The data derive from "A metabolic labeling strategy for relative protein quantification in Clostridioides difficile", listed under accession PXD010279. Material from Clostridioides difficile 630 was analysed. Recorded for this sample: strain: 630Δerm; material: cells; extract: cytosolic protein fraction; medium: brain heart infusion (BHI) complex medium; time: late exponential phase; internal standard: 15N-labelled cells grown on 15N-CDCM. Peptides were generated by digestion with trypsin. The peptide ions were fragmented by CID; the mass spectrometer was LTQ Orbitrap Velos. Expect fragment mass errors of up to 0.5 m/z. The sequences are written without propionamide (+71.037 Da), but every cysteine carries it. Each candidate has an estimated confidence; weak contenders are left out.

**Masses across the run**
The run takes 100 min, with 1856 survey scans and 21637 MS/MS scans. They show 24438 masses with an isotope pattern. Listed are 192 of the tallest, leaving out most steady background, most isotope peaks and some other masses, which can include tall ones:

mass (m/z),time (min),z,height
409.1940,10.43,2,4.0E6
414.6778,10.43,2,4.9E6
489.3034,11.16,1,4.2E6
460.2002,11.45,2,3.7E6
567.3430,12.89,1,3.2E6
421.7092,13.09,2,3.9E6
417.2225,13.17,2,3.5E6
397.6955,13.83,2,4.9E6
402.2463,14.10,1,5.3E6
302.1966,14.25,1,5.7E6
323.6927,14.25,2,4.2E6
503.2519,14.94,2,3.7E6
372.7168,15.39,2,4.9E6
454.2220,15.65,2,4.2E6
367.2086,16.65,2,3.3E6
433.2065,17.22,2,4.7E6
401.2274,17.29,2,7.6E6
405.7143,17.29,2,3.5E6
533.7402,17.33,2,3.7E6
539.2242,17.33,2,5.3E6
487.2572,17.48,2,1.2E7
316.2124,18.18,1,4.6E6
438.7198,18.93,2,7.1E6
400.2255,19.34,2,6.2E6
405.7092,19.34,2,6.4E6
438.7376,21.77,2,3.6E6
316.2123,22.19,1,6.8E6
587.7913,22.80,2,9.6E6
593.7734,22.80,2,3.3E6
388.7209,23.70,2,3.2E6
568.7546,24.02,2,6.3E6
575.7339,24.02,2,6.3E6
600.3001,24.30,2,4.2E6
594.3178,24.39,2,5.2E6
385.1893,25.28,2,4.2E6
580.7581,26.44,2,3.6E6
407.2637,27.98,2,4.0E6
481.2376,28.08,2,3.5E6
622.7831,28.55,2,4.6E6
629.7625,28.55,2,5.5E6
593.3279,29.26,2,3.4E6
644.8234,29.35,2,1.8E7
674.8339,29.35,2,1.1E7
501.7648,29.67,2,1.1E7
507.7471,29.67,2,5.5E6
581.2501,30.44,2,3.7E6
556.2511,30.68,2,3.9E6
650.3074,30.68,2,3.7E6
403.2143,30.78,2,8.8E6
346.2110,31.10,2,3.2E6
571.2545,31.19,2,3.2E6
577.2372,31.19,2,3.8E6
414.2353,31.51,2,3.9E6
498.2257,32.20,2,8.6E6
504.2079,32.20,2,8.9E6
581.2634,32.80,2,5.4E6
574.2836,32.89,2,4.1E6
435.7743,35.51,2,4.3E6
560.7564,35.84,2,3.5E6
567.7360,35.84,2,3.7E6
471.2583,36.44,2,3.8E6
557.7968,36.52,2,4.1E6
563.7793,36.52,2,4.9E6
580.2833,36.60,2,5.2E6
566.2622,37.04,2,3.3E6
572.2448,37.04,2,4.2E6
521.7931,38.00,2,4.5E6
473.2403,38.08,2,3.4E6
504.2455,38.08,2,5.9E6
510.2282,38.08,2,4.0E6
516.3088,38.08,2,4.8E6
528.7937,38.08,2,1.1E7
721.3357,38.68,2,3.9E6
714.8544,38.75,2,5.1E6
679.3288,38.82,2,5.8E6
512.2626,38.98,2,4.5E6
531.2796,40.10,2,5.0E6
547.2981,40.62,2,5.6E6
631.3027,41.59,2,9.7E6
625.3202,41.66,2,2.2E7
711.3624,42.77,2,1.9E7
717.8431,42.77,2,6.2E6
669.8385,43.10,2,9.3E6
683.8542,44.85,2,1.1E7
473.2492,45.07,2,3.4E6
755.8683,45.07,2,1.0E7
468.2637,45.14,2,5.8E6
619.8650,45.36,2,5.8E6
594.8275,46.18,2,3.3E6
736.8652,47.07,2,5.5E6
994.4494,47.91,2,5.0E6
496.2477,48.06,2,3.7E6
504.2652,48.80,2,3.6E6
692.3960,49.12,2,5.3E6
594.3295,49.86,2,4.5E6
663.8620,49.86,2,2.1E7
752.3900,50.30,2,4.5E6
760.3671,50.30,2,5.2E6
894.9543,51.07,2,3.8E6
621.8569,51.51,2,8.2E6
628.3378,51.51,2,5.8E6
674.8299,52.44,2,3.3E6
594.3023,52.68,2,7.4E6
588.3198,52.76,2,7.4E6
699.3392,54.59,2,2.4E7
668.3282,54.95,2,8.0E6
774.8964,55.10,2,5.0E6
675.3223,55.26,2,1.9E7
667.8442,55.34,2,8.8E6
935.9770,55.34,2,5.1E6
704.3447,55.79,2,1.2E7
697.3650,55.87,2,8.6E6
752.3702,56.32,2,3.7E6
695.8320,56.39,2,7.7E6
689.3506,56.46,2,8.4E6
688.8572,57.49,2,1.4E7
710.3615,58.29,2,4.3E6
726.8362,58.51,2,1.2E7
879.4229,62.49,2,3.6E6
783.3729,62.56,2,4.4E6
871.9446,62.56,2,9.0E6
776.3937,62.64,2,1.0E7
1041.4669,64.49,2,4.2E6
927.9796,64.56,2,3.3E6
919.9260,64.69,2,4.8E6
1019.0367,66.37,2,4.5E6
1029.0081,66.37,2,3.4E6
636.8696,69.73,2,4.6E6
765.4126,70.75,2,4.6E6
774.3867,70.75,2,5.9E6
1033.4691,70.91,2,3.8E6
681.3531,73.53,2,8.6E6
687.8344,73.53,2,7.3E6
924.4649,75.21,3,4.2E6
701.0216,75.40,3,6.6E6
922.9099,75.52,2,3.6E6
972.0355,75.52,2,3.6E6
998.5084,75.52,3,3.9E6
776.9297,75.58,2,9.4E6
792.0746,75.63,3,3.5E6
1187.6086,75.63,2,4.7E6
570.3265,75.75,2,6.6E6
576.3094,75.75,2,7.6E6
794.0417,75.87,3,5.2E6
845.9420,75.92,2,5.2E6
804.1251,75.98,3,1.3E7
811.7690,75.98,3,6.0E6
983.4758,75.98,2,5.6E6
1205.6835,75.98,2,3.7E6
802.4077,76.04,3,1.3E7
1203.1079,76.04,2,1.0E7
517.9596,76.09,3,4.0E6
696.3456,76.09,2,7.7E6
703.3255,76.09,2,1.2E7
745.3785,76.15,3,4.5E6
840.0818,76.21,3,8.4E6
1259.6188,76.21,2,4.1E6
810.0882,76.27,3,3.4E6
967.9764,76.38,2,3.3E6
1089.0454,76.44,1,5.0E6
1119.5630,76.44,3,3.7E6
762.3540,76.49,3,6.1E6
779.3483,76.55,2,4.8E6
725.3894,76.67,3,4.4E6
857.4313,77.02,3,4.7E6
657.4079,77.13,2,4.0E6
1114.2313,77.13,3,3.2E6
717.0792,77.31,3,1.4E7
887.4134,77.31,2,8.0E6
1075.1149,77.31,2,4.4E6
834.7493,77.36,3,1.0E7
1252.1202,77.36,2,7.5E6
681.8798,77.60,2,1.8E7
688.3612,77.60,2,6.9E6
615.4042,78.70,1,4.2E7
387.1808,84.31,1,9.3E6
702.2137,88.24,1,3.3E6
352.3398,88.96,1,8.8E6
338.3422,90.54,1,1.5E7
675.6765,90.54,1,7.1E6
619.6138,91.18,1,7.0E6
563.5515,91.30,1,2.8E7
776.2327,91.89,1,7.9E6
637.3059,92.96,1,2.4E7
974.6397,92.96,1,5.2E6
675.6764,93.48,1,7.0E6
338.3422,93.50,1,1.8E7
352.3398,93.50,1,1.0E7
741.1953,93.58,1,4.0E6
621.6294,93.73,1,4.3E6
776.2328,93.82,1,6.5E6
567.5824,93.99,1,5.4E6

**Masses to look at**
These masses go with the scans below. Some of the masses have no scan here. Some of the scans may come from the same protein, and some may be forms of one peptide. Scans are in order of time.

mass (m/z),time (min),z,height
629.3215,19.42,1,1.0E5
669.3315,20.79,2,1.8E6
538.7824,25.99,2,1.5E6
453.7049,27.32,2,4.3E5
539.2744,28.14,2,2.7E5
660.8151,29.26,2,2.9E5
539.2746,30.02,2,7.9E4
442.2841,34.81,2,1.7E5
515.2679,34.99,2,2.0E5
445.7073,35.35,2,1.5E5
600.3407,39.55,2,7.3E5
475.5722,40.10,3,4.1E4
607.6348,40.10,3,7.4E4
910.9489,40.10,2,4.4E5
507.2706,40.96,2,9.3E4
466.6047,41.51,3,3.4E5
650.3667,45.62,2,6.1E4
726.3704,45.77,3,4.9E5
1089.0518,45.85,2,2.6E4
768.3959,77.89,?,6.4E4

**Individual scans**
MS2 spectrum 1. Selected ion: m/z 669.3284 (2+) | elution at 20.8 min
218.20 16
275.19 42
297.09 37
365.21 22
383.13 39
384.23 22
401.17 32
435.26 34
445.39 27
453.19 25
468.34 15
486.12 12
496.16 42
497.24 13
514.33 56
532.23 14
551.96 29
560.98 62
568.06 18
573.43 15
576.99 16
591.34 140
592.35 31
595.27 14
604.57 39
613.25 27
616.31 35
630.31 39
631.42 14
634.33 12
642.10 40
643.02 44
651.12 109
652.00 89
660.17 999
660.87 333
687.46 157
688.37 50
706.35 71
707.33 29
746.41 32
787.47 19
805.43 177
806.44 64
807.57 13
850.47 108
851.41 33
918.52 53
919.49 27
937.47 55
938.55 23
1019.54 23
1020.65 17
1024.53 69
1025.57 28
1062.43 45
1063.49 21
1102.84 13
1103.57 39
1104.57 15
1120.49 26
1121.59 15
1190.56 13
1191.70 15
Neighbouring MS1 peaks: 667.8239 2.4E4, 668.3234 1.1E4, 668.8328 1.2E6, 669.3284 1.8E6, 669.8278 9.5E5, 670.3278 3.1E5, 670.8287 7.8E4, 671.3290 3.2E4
Suggested sequence: QGQSSYGGQNIAK [99%]
Interpreted peaks:
218.20 → y2 +AK
445.39 → y4 +NI
630.31 → y6 +GQ
687.46 → y7 +G
850.47 → y8 +Y
937.47 → y9 +S
1024.53 → y10 +S
401.17 → b4
651.12 → b6 +SY
1120.49 → b11
613.25 → y6-NH3
297.09 → b3-NH3
383.13 → b4-H2O
1103.57 → b11-NH3
660.17 → prec-H2O^2+
631.42 → y6 iso1
688.37 → y7 iso1
851.41 → y8 iso1
938.55 → y9 iso1
1025.57 → y10 iso1
1104.57 → b11-NH3 iso1
1121.59 → b11 iso1

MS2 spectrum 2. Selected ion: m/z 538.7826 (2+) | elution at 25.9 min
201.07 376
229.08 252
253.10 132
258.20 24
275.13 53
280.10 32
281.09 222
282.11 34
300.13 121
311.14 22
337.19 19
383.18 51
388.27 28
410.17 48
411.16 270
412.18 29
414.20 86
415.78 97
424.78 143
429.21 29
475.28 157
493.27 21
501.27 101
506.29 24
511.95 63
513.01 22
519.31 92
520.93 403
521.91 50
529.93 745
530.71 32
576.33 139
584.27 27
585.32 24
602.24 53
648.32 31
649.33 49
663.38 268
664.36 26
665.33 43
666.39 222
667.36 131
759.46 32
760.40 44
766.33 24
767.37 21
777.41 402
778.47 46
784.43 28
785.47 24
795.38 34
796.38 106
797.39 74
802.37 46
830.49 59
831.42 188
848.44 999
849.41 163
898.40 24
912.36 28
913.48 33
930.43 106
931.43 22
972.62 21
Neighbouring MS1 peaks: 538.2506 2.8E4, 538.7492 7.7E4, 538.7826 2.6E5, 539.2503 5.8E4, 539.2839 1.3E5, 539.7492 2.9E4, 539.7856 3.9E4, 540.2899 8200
Suggested sequence: DIANSTSIQK [99%]
Interpreted peaks:
275.13 → y2 +QK
388.27 → y3 +I
475.28 → y4 +S
576.33 → y5 +T
663.38 → y6 +S
777.41 → y7 +N
848.44 → y8 +A
424.78 → y8^2+
229.08 → b2 +DI
300.13 → b3 +A
414.20 → b4 +N
501.27 → b5 +S
602.24 → b6 +T
802.37 → b8 +SI
930.43 → b9 +Q
258.20 → y2-NH3
759.46 → y7-H2O
760.40 → y7-NH3
830.49 → y8-H2O
831.42 → y8-NH3
415.78 → y8-H2O^2+
584.27 → b6-H2O
784.43 → b8-H2O
912.36 → b9-H2O
913.48 → b9-NH3
201.07 → a2
529.93 → prec-H2O^2+
664.36 → y6 iso1
778.47 → y7 iso1
849.41 → y8 iso1
931.43 → b9 iso1

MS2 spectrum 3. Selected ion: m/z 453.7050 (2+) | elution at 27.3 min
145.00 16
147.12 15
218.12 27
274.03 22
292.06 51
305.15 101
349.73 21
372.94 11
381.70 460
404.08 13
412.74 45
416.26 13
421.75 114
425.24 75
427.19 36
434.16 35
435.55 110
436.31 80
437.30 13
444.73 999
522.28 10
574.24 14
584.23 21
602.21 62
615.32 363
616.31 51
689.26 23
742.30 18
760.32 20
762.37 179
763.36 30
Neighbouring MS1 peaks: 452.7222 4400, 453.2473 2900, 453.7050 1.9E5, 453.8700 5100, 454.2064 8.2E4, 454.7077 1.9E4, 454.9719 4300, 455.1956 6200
Suggested sequence: GSM(ox)YFSAK [99%]
Interpreted peaks:
147.12 → y1 +K
218.12 → y2 +A
305.15 → y3 +S
615.32 → y5 +YF
762.37 → y6 +M(ox)
381.70 → y6^2+
425.24 → y7^2+ +S
145.00 → b2 +GS
292.06 → b3 +M(ox)
602.21 → b5 +YF
689.26 → b6 +S
760.32 → b7 +A
434.16 → y4-H2O
274.03 → b3-H2O
584.23 → b5-H2O
742.30 → b7-H2O
427.19 → a4
444.73 → prec-H2O^2+
616.31 → y5 iso1
763.36 → y6 iso1

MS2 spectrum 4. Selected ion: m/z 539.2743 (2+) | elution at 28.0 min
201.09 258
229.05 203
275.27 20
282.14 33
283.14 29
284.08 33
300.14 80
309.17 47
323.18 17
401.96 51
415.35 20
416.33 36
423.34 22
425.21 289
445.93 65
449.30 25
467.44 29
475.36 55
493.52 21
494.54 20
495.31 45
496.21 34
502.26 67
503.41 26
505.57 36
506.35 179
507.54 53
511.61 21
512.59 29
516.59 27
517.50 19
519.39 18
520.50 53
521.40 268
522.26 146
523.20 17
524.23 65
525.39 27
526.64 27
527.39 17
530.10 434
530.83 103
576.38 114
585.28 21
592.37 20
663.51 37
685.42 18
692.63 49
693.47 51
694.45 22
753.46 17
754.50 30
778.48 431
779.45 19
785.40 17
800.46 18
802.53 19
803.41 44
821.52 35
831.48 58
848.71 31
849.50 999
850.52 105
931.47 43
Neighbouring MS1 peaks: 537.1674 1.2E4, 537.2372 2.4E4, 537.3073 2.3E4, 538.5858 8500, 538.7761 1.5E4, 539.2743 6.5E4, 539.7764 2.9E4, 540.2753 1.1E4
Relative to scan 2, this peptide measures about 0.98 Da heavier. Shared peaks include that scan's b2, b3, y4, y5, y6 and y8^2+.
Suggested sequence: DIAN(deam)STSIQK [99%]
Interpreted peaks:
475.36 → y4
576.38 → y5 +T
663.51 → y6 +S
778.48 → y7 +N(deam)
849.50 → y8 +A
425.21 → y8^2+
229.05 → b2 +DI
300.14 → b3 +A
415.35 → b4 +N(deam)
502.26 → b5 +S
803.41 → b8 +TSI
931.47 → b9 +Q
831.48 → y8-H2O
282.14 → b3-H2O
585.28 → b6-H2O
785.40 → b8-H2O
201.09 → a2
530.10 → prec-H2O^2+
503.41 → b5 iso1
779.45 → y7 iso1
850.52 → y8 iso1

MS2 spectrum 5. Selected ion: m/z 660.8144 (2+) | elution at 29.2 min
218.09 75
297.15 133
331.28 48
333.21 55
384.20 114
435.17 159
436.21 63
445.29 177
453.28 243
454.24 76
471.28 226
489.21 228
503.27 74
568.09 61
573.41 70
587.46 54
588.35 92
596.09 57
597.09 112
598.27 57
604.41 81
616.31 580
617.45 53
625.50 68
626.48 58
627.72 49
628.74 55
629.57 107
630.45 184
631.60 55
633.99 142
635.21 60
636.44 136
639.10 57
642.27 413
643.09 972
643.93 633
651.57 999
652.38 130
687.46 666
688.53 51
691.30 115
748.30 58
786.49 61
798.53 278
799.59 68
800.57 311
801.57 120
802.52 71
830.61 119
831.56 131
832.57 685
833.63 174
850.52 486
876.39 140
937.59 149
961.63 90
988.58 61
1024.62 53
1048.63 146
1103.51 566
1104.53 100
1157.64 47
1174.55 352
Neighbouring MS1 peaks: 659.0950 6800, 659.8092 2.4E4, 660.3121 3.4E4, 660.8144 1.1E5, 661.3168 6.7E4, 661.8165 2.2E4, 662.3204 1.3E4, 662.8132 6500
Relative to scan 1, this peptide measures about 17.03 Da lighter. The peaks in common include that scan's y2, y4, y6, y7, y8, y9 and y10. Shifted by that mass: that scan's b4 to 384.20, b11 to 1103.51.
Suggested sequence: (pyro)-QGQSSYGGQNIAK [99%]
Interpreted peaks:
218.09 → y2 +AK
331.28 → y3 +I
445.29 → y4 +N
573.41 → y5 +Q
630.45 → y6 +G
687.46 → y7 +G
850.52 → y8 +Y
937.59 → y9 +S
1024.62 → y10 +S
297.15 → b3 +(pyro)-QGQ
384.20 → b4 +S
471.28 → b5 +S
691.30 → b7 +YG
748.30 → b8 +G
876.39 → b9 +Q
1103.51 → b11 +NI
1174.55 → b12 +A
453.28 → b5-H2O
616.31 → b6-H2O
1157.64 → b12-NH3
651.57 → prec-H2O^2+
617.45 → b6-H2O iso1
631.60 → y6 iso1
688.53 → y7 iso1
1104.53 → b11 iso1

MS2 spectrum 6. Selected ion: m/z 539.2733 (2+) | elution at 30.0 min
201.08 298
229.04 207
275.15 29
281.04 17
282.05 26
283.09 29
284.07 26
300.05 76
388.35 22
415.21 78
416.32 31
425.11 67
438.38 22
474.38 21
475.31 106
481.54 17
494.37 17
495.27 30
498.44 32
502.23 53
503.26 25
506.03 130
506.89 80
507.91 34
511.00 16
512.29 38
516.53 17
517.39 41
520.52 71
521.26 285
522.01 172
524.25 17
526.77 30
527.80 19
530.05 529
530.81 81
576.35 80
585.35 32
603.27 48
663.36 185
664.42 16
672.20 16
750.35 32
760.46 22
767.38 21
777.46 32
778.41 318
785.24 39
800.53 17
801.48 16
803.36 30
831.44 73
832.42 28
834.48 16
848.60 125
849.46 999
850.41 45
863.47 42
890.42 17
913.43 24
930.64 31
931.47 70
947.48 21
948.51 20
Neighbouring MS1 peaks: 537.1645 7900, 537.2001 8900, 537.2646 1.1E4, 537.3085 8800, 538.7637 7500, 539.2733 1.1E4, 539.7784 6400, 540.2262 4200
Same precursor as scan 4, but 2 min later. Shared peaks include that scan's b5, b8, b9, y4, y5, y6, y7 and y8.
Suggested sequence: DIAN(deam)STSIQK [99%]
Interpreted peaks:
275.15 → y2 +QK
388.35 → y3 +I
475.31 → y4 +S
576.35 → y5 +T
663.36 → y6 +S
778.41 → y7 +N(deam)
849.46 → y8 +A
229.04 → b2 +DI
415.21 → b4 +AN(deam)
502.23 → b5 +S
603.27 → b6 +T
803.36 → b8 +SI
931.47 → b9 +Q
760.46 → y7-H2O
831.44 → y8-H2O
585.35 → b6-H2O
913.43 → b9-H2O
201.08 → a2
530.05 → prec-H2O^2+
664.42 → y6 iso1
850.41 → y8 iso1

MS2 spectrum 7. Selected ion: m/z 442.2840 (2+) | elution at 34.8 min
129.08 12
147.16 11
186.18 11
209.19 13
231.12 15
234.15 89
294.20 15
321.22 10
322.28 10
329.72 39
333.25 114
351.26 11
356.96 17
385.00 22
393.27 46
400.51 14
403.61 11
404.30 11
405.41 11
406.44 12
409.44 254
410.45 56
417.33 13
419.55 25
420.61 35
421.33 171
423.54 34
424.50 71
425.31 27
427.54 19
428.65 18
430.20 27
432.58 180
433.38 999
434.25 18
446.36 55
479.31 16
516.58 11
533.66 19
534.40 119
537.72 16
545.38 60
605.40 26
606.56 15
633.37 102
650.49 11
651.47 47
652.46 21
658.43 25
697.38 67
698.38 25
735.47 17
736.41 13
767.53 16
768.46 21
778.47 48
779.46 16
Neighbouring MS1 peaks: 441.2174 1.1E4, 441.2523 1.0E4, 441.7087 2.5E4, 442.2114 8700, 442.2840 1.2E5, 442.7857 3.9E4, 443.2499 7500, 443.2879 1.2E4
Suggested sequence: QPIVLVSK [99%]
Interpreted peaks:
234.15 → y2 +SK
333.25 → y3 +V
446.36 → y4 +L
545.38 → y5 +V
658.43 → y6 +I
329.72 → y6^2+
421.33 → b4-NH3
534.40 → b5-NH3
633.37 → b6-NH3
433.38 → prec-H2O^2+

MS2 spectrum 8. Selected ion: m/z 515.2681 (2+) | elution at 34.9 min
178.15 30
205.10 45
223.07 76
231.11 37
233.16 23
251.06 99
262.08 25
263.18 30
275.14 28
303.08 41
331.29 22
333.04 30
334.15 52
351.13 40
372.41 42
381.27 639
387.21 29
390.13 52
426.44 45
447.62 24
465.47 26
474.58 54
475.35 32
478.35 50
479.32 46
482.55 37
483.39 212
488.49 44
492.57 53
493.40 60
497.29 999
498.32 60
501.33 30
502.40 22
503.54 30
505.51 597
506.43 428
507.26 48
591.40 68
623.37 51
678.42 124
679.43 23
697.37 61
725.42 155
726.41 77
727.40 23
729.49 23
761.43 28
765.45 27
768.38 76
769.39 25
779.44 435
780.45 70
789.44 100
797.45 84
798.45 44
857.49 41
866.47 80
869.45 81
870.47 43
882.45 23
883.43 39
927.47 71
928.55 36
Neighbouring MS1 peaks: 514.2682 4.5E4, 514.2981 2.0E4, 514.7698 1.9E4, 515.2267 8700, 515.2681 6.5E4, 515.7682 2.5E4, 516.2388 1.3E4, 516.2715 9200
Suggested sequence: YSTSLM(ox)IAK [99%]
Interpreted peaks:
331.29 → y3 +IAK
478.35 → y4 +M(ox)
591.40 → y5 +L
678.42 → y6 +S
779.44 → y7 +T
866.47 → y8 +S
251.06 → b2 +YS
883.43 → b8
761.43 → y7-H2O
381.27 → y7-H2O^2+
233.16 → b2-H2O
334.15 → b3-H2O
223.07 → a2
679.43 → y6 iso1
780.45 → y7 iso1

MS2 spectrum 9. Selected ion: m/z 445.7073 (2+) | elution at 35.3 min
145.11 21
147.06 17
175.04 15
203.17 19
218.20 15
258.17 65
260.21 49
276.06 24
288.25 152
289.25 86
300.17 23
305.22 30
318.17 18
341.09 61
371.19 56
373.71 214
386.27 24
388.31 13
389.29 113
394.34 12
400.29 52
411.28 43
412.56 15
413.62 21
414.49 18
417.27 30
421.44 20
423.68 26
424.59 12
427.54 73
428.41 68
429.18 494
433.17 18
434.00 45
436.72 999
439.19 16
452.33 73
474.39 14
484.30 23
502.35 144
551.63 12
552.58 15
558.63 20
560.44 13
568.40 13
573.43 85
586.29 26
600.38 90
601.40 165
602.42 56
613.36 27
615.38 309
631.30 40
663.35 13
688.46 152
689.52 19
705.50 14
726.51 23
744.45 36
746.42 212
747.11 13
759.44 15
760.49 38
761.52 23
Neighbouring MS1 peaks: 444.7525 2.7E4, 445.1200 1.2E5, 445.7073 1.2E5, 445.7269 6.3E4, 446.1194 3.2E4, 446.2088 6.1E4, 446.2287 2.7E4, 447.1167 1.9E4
Compared with scan 3, the neutral mass is about 16.00 Da lighter. Recurring here: that scan's b2, y3 and y5. Moved by the same mass, divided by the ion's charge: scan 3's b3 to 276.06, b5 to 586.29, b7 to 744.45, y6 to 746.42, y6^2+ to 373.71.
Suggested sequence: GSMYFSAK [99%]
Interpreted peaks:
305.22 → y3 +SAK
452.33 → y4 +F
615.38 → y5 +Y
746.42 → y6 +M
373.71 → y6^2+
417.27 → y7^2+ +S
145.11 → b2 +GS
276.06 → b3 +M
586.29 → b5 +YF
744.45 → b7 +SA
288.25 → y3-NH3
258.17 → b3-H2O
436.72 → prec-H2O^2+

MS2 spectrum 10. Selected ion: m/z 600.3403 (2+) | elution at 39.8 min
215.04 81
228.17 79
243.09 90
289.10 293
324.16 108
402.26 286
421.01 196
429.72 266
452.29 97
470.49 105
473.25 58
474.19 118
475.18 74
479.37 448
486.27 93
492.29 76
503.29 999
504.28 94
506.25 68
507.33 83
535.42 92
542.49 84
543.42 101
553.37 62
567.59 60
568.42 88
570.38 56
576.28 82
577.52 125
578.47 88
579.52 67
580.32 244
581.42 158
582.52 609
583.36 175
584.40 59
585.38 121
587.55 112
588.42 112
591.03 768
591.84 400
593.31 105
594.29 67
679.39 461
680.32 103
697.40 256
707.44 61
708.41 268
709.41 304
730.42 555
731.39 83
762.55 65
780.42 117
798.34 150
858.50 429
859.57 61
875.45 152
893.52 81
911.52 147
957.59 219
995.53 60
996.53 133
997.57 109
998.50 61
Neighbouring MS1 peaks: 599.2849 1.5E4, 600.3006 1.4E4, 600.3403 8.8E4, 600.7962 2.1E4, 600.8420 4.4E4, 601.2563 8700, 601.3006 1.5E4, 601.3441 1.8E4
Suggested sequence: EIVQQVTLNR [99%]
Interpreted peaks:
289.10 → y2 +NR
402.26 → y3 +L
503.29 → y4 +T
730.42 → y6 +QV
858.50 → y7 +Q
429.72 → y7^2+
957.59 → y8 +V
479.37 → y8^2+
243.09 → b2 +EI
697.40 → b6
798.34 → b7 +T
911.52 → b8 +L
486.27 → y4-NH3
585.38 → y5-NH3
324.16 → b3-H2O
452.29 → b4-H2O
580.32 → b5-H2O
679.39 → b6-H2O
780.42 → b7-H2O
893.52 → b8-H2O
570.38 → a5
591.03 → prec-H2O^2+
504.28 → y4 iso1
731.39 → y6 iso1
859.57 → y7 iso1

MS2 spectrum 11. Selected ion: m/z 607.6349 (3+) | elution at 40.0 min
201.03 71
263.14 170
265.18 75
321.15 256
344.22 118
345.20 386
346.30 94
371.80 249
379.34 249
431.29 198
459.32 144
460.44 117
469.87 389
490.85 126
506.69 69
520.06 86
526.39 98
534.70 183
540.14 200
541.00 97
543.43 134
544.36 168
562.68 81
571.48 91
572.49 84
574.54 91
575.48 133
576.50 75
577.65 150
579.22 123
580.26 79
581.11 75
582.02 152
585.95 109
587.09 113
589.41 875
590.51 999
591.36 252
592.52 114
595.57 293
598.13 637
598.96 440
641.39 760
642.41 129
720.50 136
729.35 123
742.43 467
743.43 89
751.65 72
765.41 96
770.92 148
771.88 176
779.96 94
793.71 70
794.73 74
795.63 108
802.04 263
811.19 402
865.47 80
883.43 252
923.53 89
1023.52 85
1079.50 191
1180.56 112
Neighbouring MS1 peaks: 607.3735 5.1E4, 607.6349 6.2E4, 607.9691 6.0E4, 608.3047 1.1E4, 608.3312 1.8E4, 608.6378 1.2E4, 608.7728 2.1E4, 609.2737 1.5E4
Suggested sequence: SLYSSSEEPVTPPSNVK [99%]
Interpreted peaks:
544.36 → y5
641.39 → y6 +P
742.43 → y7 +T
371.80 → y7^2+
469.87 → y9^2+ +PV
729.35 → y14^2+
811.19 → y15^2+ +Y
201.03 → b2 +SL
883.43 → b8
490.85 → b9^2+ +P
1079.50 → b10 +V
540.14 → b10^2+
1180.56 → b11 +T
720.50 → y14-H2O^2+
802.04 → y15-H2O^2+
865.47 → b8-H2O
582.02 → b11-H2O^2+
590.51 → b11^2+ or y11-NH3^2+
743.43 → y7 iso1

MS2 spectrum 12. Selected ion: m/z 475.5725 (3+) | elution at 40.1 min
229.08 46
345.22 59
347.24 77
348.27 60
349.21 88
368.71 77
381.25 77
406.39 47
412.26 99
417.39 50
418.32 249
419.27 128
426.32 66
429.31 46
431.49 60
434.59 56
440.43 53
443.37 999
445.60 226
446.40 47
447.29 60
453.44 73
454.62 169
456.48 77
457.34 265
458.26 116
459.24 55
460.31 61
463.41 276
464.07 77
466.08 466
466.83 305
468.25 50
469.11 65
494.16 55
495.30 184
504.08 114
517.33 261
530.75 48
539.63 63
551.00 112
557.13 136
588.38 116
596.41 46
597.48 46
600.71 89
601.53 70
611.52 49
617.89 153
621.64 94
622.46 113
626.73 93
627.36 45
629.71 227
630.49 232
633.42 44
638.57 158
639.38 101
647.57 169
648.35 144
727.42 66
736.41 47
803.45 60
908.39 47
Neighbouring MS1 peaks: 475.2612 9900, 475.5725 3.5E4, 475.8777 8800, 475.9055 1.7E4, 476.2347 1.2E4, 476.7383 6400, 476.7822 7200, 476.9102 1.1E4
Suggested sequence: GDERYDTAVAISK [99%]
Interpreted peaks:
347.24 → y3 +ISK
418.32 → y4 +A
517.33 → y5 +V
588.38 → y6 +A
345.22 → y7^2+ +T
626.73 → y11^2+
736.41 → b6
368.71 → b6^2+
908.39 → b8 +TA
454.62 → b8^2+
504.08 → b9^2+ +V
596.41 → b11^2+ +AI
617.89 → y11-H2O^2+
495.30 → b9-H2O^2+

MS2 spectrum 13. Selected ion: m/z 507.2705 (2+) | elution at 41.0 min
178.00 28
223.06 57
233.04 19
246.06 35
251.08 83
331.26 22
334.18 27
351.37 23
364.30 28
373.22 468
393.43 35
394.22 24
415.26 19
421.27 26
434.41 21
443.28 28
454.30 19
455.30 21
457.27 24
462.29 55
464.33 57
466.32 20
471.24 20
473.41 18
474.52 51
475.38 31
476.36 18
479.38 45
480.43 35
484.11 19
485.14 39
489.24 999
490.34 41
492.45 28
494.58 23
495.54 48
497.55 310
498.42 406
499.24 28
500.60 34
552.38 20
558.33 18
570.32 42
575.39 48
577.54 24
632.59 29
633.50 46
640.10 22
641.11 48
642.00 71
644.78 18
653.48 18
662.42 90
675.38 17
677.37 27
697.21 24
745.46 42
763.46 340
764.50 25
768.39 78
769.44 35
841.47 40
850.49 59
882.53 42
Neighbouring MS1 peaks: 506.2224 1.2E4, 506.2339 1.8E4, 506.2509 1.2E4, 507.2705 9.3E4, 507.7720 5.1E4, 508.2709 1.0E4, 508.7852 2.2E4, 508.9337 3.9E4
Compared with scan 8, this peptide measures about 16.00 Da lighter. Shared peaks include that scan's b2 and y3. Shifted by that mass: that scan's y4 to 462.29, y5 to 575.39, y6 to 662.42, y7 to 763.46, y8 to 850.49.
Suggested sequence: YSTSLMIAK [99%]
Interpreted peaks:
331.26 → y3 +IAK
462.29 → y4 +M
575.39 → y5 +L
662.42 → y6 +S
763.46 → y7 +T
850.49 → y8 +S
251.08 → b2 +YS
552.38 → b5 +TSL
745.46 → y7-H2O
373.22 → y7-H2O^2+
334.18 → b3-H2O
421.27 → b4-H2O
223.06 → a2
768.39 → a7
498.42 → prec-H2O^2+
764.50 → y7 iso1

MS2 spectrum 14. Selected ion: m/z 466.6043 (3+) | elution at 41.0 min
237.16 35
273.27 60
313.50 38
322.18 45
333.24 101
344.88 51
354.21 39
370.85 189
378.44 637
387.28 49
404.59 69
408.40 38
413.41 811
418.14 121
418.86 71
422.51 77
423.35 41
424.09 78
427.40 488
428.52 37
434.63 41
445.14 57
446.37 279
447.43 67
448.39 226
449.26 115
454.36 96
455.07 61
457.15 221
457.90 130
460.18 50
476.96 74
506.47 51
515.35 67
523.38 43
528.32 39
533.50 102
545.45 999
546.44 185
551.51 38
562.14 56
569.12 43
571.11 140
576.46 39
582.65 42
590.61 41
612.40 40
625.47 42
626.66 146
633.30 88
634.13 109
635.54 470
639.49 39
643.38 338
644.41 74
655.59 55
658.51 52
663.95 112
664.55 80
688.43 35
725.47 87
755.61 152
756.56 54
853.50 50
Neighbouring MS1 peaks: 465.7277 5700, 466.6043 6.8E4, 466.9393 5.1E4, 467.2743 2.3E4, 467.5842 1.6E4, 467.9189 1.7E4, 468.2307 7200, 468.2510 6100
Relative to scan 7, the neutral mass is about 514.24 Da heavier. The peaks in common include that scan's y3, y4, y5 and y6.
Suggested sequence: AGEEKQPIVLVSK [99%]
Interpreted peaks:
333.24 → y3 +VSK
446.37 → y4 +L
545.45 → y5 +V
658.51 → y6 +I
755.61 → y7 +P
378.44 → y7^2+
506.47 → y9^2+ +KQ
571.11 → y10^2+ +E
635.54 → y11^2+ +E
663.95 → y12^2+ +G
387.28 → b4
515.35 → b5 +K
643.38 → b6 +Q
322.18 → b6^2+
370.85 → b7^2+ +P
853.50 → b8 +I
427.40 → b8^2+
476.96 → b9^2+ +V
533.50 → b10^2+ +L
626.66 → b12^2+ or y11-H2O^2+
447.43 → y4 iso1
546.44 → y5 iso1
644.41 → b6 iso1
756.56 → y7 iso1

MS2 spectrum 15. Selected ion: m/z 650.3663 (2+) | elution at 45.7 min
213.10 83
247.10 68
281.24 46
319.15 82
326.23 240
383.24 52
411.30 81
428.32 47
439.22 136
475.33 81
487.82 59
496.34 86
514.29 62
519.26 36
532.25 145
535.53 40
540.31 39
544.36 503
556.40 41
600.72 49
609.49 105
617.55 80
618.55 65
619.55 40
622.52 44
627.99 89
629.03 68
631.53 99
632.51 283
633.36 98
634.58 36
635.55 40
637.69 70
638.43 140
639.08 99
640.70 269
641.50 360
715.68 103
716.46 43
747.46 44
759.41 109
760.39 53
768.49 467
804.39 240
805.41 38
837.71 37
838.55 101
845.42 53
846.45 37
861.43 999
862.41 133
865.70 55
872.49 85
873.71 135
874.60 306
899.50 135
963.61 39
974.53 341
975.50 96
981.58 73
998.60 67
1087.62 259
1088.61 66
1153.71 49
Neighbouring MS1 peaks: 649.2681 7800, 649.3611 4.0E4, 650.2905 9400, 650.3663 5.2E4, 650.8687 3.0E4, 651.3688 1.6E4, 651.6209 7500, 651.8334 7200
Suggested sequence: VILIGGNNSIGDK [99%]
Interpreted peaks:
319.15 → y3 +GDK
519.26 → y5 +SI
633.36 → y6 +N
747.46 → y7 +N
804.39 → y8 +G
861.43 → y9 +G
974.53 → y10 +I
487.82 → y10^2+
1087.62 → y11 +L
544.36 → y11^2+
213.10 → b2 +VI
326.23 → b3 +L
439.22 → b4 +I
496.34 → b5 +G
981.58 → b10
1153.71 → b12 +GD
963.61 → b10-H2O
411.30 → a4
641.50 → prec-H2O^2+
805.41 → y8 iso1
862.41 → y9 iso1
975.50 → y10 iso1
1088.61 → y11 iso1

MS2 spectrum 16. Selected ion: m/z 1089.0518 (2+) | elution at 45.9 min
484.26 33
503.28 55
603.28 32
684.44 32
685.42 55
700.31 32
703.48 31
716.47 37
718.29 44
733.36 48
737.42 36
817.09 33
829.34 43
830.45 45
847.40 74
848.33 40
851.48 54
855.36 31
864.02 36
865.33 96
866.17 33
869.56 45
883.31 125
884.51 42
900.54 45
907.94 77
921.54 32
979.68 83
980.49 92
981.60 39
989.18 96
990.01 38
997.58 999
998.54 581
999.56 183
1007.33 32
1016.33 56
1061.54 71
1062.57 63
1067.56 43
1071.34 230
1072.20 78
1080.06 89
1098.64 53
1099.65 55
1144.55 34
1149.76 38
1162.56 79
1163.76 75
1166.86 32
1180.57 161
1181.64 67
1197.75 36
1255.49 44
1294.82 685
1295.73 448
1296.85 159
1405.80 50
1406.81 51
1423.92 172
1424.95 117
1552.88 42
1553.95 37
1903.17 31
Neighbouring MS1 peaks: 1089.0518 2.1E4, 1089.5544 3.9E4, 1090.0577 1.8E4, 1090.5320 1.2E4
Compared with scan 11, the neutral mass is about 356.21 Da heavier. Recurring here: that scan's b8 and b11. Shifted by that mass, divided by the ion's charge: scan 11's y5 to 900.54 (y8 here), y6 to 997.58 (y9 here), y7 to 1098.64 (y10 here), y15^2+ to 989.18 (y18^2+ here).
Suggested sequence: SLYSSSEEPVTPPSNVKVEK [99%]
Interpreted peaks:
503.28 → y4
716.47 → y6 +NV
900.54 → y8 +PS
997.58 → y9 +P
1098.64 → y10 +T
1197.75 → y11 +V
1294.82 → y12 +P
1423.92 → y13 +E
1552.88 → y14 +E
864.02 → y16^2+ +SS
989.18 → y18^2+ +YS
883.31 → b8
980.49 → b9 +P
1180.57 → b11 +VT
979.68 → y9-H2O
1405.80 → y13-H2O
1406.81 → y13-NH3
703.48 → y13-H2O^2+
865.33 → b8-H2O
1061.54 → b10-H2O
1162.56 → b11-H2O
855.36 → a8
1080.06 → prec-H2O^2+
866.17 → b8-H2O iso1
884.51 → b8 iso1
981.60 → b9 iso1
998.54 → y9 iso1
1181.64 → b11 iso1
1295.73 → y12 iso1
1424.95 → y13 iso1
1553.95 → y14 iso1

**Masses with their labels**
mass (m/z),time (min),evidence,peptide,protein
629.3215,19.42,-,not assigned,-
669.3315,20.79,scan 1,QGQSSYGGQNIAK,cwp19
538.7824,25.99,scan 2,DIANSTSIQK,cwp19
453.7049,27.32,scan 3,GSM(ox)YFSAK,cwp19
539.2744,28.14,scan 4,DIAN(deam)STSIQK,cwp19
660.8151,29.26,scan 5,(pyro)-QGQSSYGGQNIAK,cwp19
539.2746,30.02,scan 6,DIAN(deam)STSIQK,cwp19
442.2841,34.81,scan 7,QPIVLVSK,cwp19
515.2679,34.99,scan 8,YSTSLM(ox)IAK,cwp19
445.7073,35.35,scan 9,GSMYFSAK,cwp19
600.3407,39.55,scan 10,EIVQQVTLNR,cwp19
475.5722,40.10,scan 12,GDERYDTAVAISK,cwp19
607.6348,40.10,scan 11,SLYSSSEEPVTPPSNVK,cwp19
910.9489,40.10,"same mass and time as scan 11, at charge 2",SLYSSSEEPVTPPSNVK,cwp19
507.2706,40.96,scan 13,YSTSLMIAK,cwp19
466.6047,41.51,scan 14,AGEEKQPIVLVSK,cwp19
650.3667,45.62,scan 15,VILIGGNNSIGDK,cwp19
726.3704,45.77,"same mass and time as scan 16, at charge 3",SLYSSSEEPVTPPSNVKVEK,cwp19
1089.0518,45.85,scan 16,SLYSSSEEPVTPPSNVKVEK,cwp19
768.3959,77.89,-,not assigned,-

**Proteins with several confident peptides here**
- Scans 1, 2, 3, 4, 5, 6, 7, 8, 9, 10, 11, 12, 13, 14, 15 and 16: 11 peptides of Cell surface protein cwp19 (cwp19, Q183K2). These scans cover residues 334-356, 363-380, 384-403, 406-418, 477-489, 512-520 and 549-561 of its 703 residues.